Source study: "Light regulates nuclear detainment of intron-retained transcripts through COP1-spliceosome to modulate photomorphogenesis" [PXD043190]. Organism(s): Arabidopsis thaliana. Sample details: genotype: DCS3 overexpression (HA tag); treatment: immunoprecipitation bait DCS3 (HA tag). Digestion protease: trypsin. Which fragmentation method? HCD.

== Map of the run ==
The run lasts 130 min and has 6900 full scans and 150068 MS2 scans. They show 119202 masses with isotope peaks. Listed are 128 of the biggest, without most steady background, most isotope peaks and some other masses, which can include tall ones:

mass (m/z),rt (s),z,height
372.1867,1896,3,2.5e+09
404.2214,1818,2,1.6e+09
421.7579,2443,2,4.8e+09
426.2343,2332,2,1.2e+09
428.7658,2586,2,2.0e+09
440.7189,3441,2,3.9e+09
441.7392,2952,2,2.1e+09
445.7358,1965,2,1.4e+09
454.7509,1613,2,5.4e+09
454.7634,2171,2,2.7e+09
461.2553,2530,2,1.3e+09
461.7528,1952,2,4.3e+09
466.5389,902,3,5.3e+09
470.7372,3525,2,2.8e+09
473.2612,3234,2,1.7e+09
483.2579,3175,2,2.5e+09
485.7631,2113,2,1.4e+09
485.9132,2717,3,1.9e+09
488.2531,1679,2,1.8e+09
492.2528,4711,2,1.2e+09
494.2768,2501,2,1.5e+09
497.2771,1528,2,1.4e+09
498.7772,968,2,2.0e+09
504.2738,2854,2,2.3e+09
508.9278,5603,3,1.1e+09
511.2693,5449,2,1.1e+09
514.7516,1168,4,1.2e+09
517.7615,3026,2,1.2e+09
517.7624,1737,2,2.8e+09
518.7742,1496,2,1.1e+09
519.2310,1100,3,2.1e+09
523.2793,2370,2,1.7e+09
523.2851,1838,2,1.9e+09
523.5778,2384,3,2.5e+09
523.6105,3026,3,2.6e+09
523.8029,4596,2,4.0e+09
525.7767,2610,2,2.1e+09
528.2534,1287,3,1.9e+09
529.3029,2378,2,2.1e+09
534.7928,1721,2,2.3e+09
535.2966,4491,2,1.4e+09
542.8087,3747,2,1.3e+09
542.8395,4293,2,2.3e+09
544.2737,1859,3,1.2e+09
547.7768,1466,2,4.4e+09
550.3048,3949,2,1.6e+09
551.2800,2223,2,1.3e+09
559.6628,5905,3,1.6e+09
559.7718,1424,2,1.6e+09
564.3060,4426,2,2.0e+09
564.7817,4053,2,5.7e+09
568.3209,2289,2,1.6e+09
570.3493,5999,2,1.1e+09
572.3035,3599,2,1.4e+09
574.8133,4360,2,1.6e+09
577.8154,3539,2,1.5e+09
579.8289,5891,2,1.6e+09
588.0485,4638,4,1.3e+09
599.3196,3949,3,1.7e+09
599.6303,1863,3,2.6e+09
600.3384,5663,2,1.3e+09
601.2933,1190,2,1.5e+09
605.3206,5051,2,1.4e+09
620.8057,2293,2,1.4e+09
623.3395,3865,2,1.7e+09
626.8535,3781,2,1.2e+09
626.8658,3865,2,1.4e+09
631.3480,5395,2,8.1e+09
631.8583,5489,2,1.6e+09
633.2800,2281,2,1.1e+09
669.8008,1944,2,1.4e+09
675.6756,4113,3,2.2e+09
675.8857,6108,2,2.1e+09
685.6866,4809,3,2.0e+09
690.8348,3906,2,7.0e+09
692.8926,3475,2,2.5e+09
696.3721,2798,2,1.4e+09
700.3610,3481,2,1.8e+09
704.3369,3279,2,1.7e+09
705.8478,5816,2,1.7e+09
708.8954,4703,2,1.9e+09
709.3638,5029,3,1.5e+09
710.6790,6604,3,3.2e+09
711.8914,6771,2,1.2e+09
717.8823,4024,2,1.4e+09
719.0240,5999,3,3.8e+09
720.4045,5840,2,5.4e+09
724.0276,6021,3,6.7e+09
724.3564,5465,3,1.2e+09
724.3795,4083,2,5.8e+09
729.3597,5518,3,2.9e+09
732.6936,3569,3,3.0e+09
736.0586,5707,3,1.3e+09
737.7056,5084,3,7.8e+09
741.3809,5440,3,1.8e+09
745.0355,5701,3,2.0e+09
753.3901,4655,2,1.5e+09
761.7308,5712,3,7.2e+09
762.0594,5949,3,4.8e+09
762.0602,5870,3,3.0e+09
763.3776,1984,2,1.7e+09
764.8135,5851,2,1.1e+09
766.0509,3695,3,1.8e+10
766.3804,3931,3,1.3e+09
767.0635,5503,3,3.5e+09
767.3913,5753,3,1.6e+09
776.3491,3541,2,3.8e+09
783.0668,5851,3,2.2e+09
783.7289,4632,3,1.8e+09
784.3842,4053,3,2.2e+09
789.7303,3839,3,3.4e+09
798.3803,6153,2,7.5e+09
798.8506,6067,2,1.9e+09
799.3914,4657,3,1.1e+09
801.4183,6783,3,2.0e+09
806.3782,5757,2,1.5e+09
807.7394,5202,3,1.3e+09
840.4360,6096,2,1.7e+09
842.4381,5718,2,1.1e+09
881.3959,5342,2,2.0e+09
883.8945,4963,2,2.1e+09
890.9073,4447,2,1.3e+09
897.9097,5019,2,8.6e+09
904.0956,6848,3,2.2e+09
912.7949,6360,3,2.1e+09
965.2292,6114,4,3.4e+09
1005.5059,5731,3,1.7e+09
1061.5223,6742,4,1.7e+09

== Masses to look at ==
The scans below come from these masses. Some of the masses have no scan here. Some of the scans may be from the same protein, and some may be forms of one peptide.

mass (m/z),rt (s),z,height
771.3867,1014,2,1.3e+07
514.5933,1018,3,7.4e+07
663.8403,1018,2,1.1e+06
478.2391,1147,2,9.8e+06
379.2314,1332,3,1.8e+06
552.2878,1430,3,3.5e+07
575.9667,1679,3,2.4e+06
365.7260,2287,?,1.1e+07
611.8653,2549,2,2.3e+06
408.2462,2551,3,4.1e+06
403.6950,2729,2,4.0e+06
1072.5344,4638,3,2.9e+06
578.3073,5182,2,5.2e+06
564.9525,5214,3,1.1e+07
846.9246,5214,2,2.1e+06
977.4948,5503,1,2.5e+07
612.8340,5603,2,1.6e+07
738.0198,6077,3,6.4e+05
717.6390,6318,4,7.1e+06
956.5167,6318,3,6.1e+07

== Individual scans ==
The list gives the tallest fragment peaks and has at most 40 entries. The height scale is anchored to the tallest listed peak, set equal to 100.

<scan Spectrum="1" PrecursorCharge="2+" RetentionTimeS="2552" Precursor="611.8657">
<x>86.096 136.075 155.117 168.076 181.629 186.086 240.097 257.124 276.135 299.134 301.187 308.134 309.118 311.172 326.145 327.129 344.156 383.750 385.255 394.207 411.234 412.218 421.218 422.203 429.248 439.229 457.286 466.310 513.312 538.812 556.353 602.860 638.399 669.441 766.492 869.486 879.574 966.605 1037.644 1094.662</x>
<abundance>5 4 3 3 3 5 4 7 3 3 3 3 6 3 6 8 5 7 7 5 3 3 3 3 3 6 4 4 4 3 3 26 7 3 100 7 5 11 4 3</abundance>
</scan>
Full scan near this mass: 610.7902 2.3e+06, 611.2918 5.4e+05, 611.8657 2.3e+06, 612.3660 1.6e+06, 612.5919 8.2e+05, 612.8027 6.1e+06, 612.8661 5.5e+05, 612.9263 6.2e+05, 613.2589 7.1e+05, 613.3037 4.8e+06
What each peak is: Imm-L/I (86.096), b2-H2O (168.076), b2 (186.086), b3-NH3 (240.097), b3 (257.124), y3 (301.187), b4-H2O (326.145), b4-NH3 (327.129), b4 (344.156), y7²⁺ (383.750), b5-H2O (439.229), y4 (457.286), internal-PLVR (466.310), b11²⁺ (538.812), y5 (556.353), parent-H2O²⁺ (602.860), y6 (669.441), y7 (766.492), y8 (879.574), y9 (966.605), y10 (1037.644), y11 (1094.662)
Hits: {"QGASIPLVRPGK": "almost certain, 99%"}
Protein: Preprotein translocase subunit SCY1, chloroplastic (SCY1, Q38885)

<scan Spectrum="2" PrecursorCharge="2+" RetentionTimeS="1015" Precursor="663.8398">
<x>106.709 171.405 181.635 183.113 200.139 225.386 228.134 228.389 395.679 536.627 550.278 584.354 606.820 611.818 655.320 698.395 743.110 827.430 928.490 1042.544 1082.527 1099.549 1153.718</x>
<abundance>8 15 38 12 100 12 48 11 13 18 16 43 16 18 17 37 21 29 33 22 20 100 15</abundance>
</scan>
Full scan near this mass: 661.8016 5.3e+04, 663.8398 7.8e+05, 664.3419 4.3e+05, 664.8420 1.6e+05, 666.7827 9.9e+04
What each peak is: a2 (200.139), b2 (228.134), y10²⁺ (550.278), y5 (584.354), y11²⁺ (606.820), y6 (698.395), y7 (827.430), y8 (928.490), y10-NH3 (1082.527), y10 (1099.549)
Hits: {"NLGNTENPRPSK": "almost certain, 99%"}
Protein: Allene oxide cyclase 1, chloroplastic (AOC1, Q9LS03)

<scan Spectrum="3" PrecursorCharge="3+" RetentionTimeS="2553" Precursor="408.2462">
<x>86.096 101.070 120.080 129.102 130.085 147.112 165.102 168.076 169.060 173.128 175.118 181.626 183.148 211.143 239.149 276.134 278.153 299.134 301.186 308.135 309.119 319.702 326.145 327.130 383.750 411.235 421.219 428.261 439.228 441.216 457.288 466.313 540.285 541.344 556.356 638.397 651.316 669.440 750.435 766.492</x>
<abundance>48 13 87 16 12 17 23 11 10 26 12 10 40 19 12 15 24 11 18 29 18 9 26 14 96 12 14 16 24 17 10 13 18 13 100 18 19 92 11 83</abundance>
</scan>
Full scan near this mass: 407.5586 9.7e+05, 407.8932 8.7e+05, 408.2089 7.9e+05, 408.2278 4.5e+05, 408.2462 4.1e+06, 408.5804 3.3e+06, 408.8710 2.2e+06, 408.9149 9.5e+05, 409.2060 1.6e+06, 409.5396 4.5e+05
The same neutral mass as scan 1, at another charge and at about the same time. Shared peaks include scan 1's y3, y4, y5, y6, y7 and y7²⁺.
What each peak is: Imm-L/I (86.096), a1 (101.070), y1-H2O (129.102), y1-NH3 (130.085), y1 (147.112), b2-H2O (168.076), b2-NH3 (169.060), internal-IP-CO (183.148), internal-IP (211.143), y3 (301.186), b4-H2O (326.145), b4-NH3 (327.130), y7²⁺ (383.750), b5-H2O (439.228), y4 (457.288), internal-PLVR (466.313), y5 (556.356), y6 (669.440), y7 (766.492)
Hits: {"QGASIPLVRPGK": "almost certain, 99%"}
Protein: Preprotein translocase subunit SCY1, chloroplastic (SCY1, Q38885)

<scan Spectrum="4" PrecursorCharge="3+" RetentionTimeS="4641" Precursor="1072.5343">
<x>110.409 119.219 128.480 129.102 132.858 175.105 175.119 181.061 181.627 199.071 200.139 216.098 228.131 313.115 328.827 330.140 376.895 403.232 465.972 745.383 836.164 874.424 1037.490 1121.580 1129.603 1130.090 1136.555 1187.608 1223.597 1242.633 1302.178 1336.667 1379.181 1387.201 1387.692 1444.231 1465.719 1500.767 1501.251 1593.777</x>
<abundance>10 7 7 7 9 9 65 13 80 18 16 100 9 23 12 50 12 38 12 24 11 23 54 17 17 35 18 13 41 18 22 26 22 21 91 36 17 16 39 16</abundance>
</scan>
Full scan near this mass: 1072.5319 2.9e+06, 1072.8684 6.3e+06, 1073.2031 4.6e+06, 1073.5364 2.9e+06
What each peak is: y1 (175.119), b2-NH3 (199.071), b2 (216.098), b3-NH3 (313.115), b3 (330.140), y3 (403.232), y6 (745.383), y7 (874.424), y8 (1037.490), y19²⁺ (1129.603), y9 (1136.555), y10 (1223.597), y21-NH3²⁺ (1242.633), y11 (1336.667), y24²⁺ (1387.201), y12 (1465.719), y26²⁺ (1500.767), y13 (1593.777)
Hits: {"SQNLGNTENPRPSKVQELSVYEINDLDR": "almost certain, 99%"}
Protein: Allene oxide cyclase 1, chloroplastic (AOC1, Q9LS03)

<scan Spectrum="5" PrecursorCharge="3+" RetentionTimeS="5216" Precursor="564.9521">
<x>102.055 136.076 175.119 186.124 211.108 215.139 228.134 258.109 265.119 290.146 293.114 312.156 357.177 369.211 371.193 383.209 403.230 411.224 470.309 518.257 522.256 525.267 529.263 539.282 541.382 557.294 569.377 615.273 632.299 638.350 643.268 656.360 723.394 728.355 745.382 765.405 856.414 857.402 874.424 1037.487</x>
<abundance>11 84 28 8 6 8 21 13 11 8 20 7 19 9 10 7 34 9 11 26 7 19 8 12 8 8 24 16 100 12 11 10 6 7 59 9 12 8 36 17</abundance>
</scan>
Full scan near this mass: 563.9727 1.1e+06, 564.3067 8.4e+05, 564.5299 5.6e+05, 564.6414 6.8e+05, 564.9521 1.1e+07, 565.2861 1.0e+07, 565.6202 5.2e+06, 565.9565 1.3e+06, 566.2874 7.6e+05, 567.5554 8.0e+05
Relative to scan 4, the neutral mass is about 1522.75 Da lighter. The peaks in common include scan 4's y1, y3, y6, y7 and y8.
What each peak is: Imm-E (102.055), Imm-Y (136.076), y1 (175.119), b2-NH3 (211.108), b2 (228.134), internal-QE (258.109), internal-YE-CO (265.119), y2 (290.146), internal-YE (293.114), b3 (357.177), internal-QEL (371.193), y3 (403.230), y4 (518.257), b5-H2O (539.282), b5 (557.294), y5-NH3 (615.273), y5 (632.299), b6-H2O (638.350), b6 (656.360), y6-NH3 (728.355), y6 (745.382), y7-H2O (856.414), y7-NH3 (857.402), y7 (874.424), y8 (1037.487)
Hits: {"VQELSVYEINDLDR": "almost certain, 99%"}
Protein: Allene oxide cyclase 1, chloroplastic (AOC1, Q9LS03)

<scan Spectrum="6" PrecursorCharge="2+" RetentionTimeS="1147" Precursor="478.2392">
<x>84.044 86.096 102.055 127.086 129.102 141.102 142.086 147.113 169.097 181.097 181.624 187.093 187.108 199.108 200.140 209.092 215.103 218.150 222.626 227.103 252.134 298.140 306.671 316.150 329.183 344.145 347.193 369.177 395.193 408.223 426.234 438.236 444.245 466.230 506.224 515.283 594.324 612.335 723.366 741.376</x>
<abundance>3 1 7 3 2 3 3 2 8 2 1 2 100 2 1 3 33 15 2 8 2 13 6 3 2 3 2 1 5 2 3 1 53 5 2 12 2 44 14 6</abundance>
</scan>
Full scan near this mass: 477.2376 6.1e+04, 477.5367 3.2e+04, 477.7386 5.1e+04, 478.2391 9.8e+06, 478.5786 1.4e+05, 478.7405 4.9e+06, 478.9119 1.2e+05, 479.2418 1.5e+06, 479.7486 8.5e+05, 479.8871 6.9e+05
What each peak is: Imm-E-H2O (84.044), Imm-E (102.055), y1-H2O (129.102), internal-PA-CO (141.102), y1 (147.113), internal-PA (169.097), a2 (187.108), internal-EP-CO (199.108), y2-H2O (200.140), internal-EP-H2O (209.092), b2 (215.103), y2 (218.150), y4²⁺ (222.626), internal-EP (227.103), internal-EPA (298.140), y6²⁺ (306.671), a3 (316.150), y3-H2O (329.183), b3 (344.145), y3 (347.193), internal-APEA (369.177), internal-EPAP (395.193), y4-H2O (426.234), y4 (444.245), internal-PAPEA (466.230), y5 (515.283), y6-H2O (594.324), y6 (612.335), y7-H2O (723.366), y7 (741.376)
Hits: {"DVEPAPEAK": "almost certain, 99%"}
Protein: Allene oxide cyclase 1, chloroplastic (AOC1, Q9LS03)

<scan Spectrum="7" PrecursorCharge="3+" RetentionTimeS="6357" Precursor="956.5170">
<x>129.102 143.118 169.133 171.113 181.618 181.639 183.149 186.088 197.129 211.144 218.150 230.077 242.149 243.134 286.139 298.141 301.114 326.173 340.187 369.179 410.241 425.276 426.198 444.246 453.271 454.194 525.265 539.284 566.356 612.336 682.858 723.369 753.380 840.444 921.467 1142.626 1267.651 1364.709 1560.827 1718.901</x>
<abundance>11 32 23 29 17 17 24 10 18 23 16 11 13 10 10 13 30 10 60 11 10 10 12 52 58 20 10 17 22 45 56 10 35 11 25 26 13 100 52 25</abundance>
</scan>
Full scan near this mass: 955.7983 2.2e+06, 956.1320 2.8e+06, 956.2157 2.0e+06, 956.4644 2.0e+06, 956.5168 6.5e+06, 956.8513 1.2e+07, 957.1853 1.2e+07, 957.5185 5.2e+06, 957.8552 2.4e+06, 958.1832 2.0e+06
Compared with scan 6, the neutral mass is about 1912.07 Da heavier. Recurring here: that scan's y2, y4 and y6.
What each peak is: y1-H2O (129.102), a2 (143.118), internal-PV-CO (169.133), b2 (171.113), internal-LP-CO (183.149), internal-AN (186.088), internal-PV (197.129), internal-LP (211.144), y2 (218.150), internal-ND (230.077), b3 (242.149), internal-LE (243.134), internal-EPA (298.141), internal-AND (301.114), internal-DLP (326.173), internal-PLE (340.187), internal-APEA (369.179), internal-PPSK (410.241), y4 (444.246), internal-LPLE (453.271), b5-NH3 (454.194), internal-PPSKD (525.265), internal-PLELI (566.356), y6 (612.336), y13²⁺ (682.858), y7-H2O (723.369), y8 (840.444), y22²⁺ (1142.626), y12 (1267.651), y13 (1364.709), y15 (1560.827), y17 (1718.901)
Hits: {"GLANDLPLELIGTPVPPSKDVEPAPEAK": "highly likely, 90%"}
Protein: Allene oxide cyclase 1, chloroplastic (AOC1, Q9LS03)

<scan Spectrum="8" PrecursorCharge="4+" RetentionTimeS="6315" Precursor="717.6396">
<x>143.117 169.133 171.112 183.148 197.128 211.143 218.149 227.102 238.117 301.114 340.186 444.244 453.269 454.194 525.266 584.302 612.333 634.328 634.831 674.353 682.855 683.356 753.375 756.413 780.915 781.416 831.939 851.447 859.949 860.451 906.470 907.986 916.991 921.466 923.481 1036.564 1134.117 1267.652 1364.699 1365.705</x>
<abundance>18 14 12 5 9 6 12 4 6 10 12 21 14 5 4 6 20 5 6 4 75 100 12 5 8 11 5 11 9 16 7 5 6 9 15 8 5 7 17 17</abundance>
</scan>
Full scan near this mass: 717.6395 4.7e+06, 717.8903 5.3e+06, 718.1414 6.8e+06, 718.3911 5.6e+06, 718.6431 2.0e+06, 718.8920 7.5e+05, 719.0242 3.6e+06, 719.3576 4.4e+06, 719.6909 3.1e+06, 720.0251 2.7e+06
The same neutral mass as scan 7, in a different charge state. Shared peaks include that scan's b2, y2, y4, y6, y12, y13 and y13²⁺.
What each peak is: a2 (143.117), internal-PV-CO (169.133), b2 (171.112), internal-LP-CO (183.148), internal-PV (197.128), internal-LP (211.143), y2 (218.149), internal-EP (227.102), internal-AND (301.114), internal-PLE (340.186), y4 (444.244), internal-LPLE (453.269), b5-NH3 (454.194), internal-PPSKD (525.266), b6 (584.302), y6 (612.333), y12²⁺ (634.328), y12²⁺ isotope (634.831), y13²⁺ (682.855), y13²⁺ isotope (683.356), y15²⁺ (780.915), y15²⁺ isotope (781.416), y17²⁺ (859.949), y17²⁺ isotope (860.451), y18-NH3²⁺ (907.986), b9 (923.481), b10 (1036.564), y22-NH3²⁺ (1134.117), y12 (1267.652), y13 (1364.699), y13 isotope (1365.705)
Hits: {"GLANDLPLELIGTPVPPSKDVEPAPEAK": "highly likely, 90%"}
Protein: Allene oxide cyclase 1, chloroplastic (AOC1, Q9LS03)

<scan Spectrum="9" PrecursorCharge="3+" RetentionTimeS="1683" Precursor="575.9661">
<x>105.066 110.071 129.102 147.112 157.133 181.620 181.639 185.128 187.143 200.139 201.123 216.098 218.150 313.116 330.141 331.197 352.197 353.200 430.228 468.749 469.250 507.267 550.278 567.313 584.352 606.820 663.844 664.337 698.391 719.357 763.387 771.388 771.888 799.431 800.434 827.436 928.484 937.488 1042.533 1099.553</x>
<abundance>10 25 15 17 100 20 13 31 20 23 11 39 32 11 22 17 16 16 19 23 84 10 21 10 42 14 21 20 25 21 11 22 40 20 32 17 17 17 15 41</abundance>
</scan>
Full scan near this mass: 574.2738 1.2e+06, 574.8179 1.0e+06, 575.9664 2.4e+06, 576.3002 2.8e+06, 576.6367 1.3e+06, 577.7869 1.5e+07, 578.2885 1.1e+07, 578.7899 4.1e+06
Against scan 2, this peptide measures about 399.21 Da heavier. Shared peaks include scan 2's y5, y6, y7, y8, y10, y10²⁺ and y11²⁺.
What each peak is: y1-H2O (129.102), y1 (147.112), a2 (157.133), b2 (185.128), internal-LS (201.123), internal-SQ (216.098), internal-SQN (330.141), y3 (331.197), y10²⁺ (550.278), y5 (584.352), y11²⁺ (606.820), y12²⁺ (663.844), y6 (698.391), y13-NH3²⁺ (719.357), y14²⁺ (771.388), y14²⁺ isotope (771.888), y7 (827.436), y8 (928.484), y9 (1042.533), y10 (1099.553)
Hits: {"ALSQNLGNTENPRPSK": "almost certain, 99%"}
Protein: Allene oxide cyclase 1, chloroplastic (AOC1, Q9LS03)

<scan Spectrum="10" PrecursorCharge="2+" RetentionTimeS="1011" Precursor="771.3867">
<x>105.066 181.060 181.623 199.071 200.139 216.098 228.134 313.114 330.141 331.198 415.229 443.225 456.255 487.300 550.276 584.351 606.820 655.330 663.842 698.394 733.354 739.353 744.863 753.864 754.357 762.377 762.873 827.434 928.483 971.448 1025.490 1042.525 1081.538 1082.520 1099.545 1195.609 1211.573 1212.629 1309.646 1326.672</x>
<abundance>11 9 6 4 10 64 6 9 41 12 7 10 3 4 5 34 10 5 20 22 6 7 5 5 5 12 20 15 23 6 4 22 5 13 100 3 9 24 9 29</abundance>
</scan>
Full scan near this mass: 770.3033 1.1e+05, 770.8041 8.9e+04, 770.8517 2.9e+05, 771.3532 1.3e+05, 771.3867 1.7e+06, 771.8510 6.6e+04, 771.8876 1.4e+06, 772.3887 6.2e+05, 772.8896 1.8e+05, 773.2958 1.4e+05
Compared with scan 9, the neutral mass is about 184.12 Da lighter. Shared peaks include scan 9's y6, y7, y8, y9, y10, y10²⁺, y11²⁺ and y12²⁺.
What each peak is: b2-NH3 (199.071), internal-NL-CO (200.139), b2 (216.098), internal-NL (228.134), b3-NH3 (313.114), b3 (330.141), y3 (331.198), a4 (415.229), b4 (443.225), y4 (487.300), y10²⁺ (550.276), y5 (584.351), y11²⁺ (606.820), y12-NH3²⁺ (655.330), y12²⁺ (663.842), y6 (698.394), parent-H2O²⁺ (762.377), parent-NH3²⁺ (762.873), y7 (827.434), y8 (928.483), y9-NH3 (1025.490), y9 (1042.525), y10-H2O (1081.538), y10-NH3 (1082.520), y10 (1099.545), y11-NH3 (1195.609), b11 (1211.573), y11 (1212.629), y12-NH3 (1309.646), y12 (1326.672)
Hits: {"SQNLGNTENPRPSK": "almost certain, 99%"}
Protein: Allene oxide cyclase 1, chloroplastic (AOC1, Q9LS03)

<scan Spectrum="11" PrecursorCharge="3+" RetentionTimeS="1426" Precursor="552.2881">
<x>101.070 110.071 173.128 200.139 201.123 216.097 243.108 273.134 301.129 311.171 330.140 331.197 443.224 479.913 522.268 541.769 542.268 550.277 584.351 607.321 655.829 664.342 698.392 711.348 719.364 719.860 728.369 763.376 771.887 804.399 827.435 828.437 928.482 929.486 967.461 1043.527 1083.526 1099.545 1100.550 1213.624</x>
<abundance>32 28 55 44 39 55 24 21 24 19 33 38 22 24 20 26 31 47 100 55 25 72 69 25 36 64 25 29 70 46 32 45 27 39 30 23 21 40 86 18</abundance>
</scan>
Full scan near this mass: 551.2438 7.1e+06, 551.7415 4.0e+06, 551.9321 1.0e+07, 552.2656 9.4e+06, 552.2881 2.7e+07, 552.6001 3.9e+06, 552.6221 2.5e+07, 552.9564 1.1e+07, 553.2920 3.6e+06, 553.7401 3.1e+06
Relative to scan 9, the neutral mass is about 71.03 Da lighter. The peaks in common include that scan's y3, y5, y6, y7, y8, y10 and y10²⁺.
What each peak is: Imm-Q (101.070), a2 (173.128), b2 (201.123), b3-H2O (311.171), internal-SQN (330.140), y3 (331.197), b4 (443.224), y10-NH3²⁺ (541.769), y10-NH3²⁺ isotope (542.268), y10²⁺ (550.277), y5 (584.351), y6 (698.392), y7 (827.435), y8 (928.482), y10 (1099.545)
Hits: {"LSQNLGNTENPRPSK": "almost certain, 99%"}
Protein: Allene oxide cyclase 1, chloroplastic (AOC1, Q9LS03)

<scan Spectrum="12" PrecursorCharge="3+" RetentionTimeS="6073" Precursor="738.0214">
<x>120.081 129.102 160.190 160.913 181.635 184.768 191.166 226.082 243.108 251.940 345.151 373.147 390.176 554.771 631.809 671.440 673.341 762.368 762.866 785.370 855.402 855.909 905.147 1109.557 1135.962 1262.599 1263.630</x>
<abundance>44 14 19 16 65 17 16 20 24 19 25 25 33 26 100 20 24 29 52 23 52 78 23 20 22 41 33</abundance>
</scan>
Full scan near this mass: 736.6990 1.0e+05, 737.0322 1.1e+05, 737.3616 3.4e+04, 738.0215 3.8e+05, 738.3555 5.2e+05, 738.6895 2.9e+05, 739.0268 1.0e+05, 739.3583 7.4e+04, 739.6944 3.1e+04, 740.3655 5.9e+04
What each peak is: Imm-F (120.081), y1-H2O (129.102), b2-NH3 (226.082), b2 (243.108), b3-NH3 (373.147), b3 (390.176), y9²⁺ (554.771), y11²⁺ (631.809), y14²⁺ (762.368), y14²⁺ isotope (762.866), b7-H2O (785.370), y15²⁺ (855.402), y15²⁺ isotope (855.909), y11 (1262.599)
Hits: {"QNFIWGGFPGPEKEFEMAK": "highly likely, 90%"}
Protein: Uncharacterized methyltransferase At1g78140, chloroplastic (At1g78140, Q8LBV4)

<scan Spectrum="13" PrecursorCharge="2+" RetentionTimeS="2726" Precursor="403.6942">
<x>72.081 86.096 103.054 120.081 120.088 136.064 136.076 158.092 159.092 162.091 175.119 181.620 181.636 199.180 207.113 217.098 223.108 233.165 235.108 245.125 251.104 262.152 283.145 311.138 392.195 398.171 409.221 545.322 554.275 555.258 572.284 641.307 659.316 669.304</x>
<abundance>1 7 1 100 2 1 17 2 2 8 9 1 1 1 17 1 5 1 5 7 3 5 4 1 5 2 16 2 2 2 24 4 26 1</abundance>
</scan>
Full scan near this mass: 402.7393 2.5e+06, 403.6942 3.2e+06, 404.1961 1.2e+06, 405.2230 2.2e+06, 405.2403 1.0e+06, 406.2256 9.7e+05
What each peak is: none made
Hits: no reliable match

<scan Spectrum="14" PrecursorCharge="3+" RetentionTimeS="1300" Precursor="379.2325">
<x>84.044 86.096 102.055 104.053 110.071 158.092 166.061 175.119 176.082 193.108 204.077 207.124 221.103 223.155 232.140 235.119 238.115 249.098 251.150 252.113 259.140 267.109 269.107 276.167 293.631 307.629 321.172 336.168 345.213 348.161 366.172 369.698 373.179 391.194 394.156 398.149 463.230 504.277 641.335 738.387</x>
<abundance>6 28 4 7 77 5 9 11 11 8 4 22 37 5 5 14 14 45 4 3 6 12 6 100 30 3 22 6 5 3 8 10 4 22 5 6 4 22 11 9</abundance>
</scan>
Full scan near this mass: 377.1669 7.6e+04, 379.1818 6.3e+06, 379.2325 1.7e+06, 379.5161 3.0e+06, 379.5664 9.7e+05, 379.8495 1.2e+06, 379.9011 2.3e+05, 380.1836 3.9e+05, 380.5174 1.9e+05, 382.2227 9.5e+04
What each peak is: none made
Hits: unidentified

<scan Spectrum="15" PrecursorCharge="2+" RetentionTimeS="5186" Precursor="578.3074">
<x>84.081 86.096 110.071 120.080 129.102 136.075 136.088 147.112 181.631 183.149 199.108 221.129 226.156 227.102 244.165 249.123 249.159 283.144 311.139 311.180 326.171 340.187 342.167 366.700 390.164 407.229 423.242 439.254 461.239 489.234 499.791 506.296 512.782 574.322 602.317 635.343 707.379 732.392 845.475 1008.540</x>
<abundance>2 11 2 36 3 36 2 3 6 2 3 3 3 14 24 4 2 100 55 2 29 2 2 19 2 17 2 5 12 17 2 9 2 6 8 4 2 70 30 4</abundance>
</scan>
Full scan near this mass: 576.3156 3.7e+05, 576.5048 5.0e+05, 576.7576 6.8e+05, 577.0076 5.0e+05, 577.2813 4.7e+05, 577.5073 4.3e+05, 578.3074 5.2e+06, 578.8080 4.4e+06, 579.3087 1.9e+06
What each peak is: Imm-K-NH3 (84.081), Imm-L/I (86.096), Imm-F (120.080), y1-H2O (129.102), Imm-Y (136.075), y1 (147.112), internal-PE-CO (199.108), y2-H2O (226.156), internal-PE (227.102), y2 (244.165), a2 (283.144), b2 (311.139), internal-PEV (326.171), internal-LPE (340.187), y6²⁺ (366.700), y3 (407.229), y7²⁺ (423.242), internal-LPEV (439.254), internal-PEVY (489.234), y4 (506.296), y5 (635.343), y6 (732.392), y7 (845.475), y8 (1008.540)
Hits: {"FYLPEVYPK": "almost certain, 99%"}
Protein: Polygalacturonate 4-alpha-galacturonosyltransferase (GAUT1, Q9LE59) (or a close relative)

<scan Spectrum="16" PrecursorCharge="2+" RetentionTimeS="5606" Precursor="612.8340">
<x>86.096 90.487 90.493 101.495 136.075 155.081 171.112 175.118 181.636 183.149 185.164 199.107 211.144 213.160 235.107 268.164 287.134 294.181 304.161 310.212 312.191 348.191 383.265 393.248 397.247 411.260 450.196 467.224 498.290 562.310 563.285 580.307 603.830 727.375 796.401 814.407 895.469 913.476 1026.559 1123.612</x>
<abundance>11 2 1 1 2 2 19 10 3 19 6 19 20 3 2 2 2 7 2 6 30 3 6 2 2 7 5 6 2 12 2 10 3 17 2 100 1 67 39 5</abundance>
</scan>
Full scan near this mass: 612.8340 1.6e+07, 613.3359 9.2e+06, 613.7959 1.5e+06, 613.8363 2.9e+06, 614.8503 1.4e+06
What each peak is: Imm-L/I (86.096), Imm-Y (136.075), a2 (171.112), y1 (175.118), internal-PL-CO (183.149), internal-LV-CO (185.164), b2 (199.107), internal-PL (211.144), internal-LV (213.160), internal-SF (235.107), y2-NH3 (287.134), b3-H2O (294.181), y2 (304.161), internal-PLV (310.212), b3 (312.191), internal-SFL (348.191), a4 (383.265), b4-H2O (393.248), internal-PLVS (397.247), b4 (411.260), y3-NH3 (450.196), y3 (467.224), b5 (498.290), y9²⁺ (562.310), y4-NH3 (563.285), y4 (580.307), parent-H2O²⁺ (603.830), y5 (727.375), y6-H2O (796.401), y6 (814.407), y7-H2O (895.469), y7 (913.476), y8 (1026.559), y9 (1123.612)
Hits: {"TPLVSFLYER": "almost certain, 99%"}
Protein: Uncharacterized methyltransferase At1g78140, chloroplastic (At1g78140, Q8LBV4)

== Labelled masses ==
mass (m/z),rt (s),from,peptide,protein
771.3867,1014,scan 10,SQNLGNTENPRPSK,AOC1
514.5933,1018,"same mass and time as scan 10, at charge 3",SQNLGNTENPRPSK,AOC1
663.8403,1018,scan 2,NLGNTENPRPSK,AOC1
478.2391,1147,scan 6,DVEPAPEAK,AOC1
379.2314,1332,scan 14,no label,-
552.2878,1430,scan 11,LSQNLGNTENPRPSK,AOC1
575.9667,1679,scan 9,ALSQNLGNTENPRPSK,AOC1
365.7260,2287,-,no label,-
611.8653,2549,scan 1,QGASIPLVRPGK,SCY1
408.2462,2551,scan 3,QGASIPLVRPGK,SCY1
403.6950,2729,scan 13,no label,-
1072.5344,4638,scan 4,SQNLGNTENPRPSKVQELSVYEINDLDR,AOC1
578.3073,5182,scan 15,FYLPEVYPK,GAUT1 (or a close relative)
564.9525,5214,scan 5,VQELSVYEINDLDR,AOC1
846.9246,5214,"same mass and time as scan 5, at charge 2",VQELSVYEINDLDR,AOC1
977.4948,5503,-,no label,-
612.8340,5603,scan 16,TPLVSFLYER,At1g78140
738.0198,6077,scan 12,QNFIWGGFPGPEKEFEMAK,At1g78140
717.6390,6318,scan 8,GLANDLPLELIGTPVPPSKDVEPAPEAK,AOC1
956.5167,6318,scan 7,GLANDLPLELIGTPVPPSKDVEPAPEAK,AOC1

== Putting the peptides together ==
- Scans 2, 4, 5, 6, 7, 8, 9, 10 and 11: 8 peptides of Allene oxide cyclase 1, chloroplastic (AOC1, Q9LS03). These scans cover residues 66-95 and 214-241 of its 254 residues.
- Scans 12 and 16: 2 peptides of Uncharacterized methyltransferase At1g78140, chloroplastic (At1g78140, Q8LBV4). These scans cover residues 144-153 and 157-175 of its 355 residues.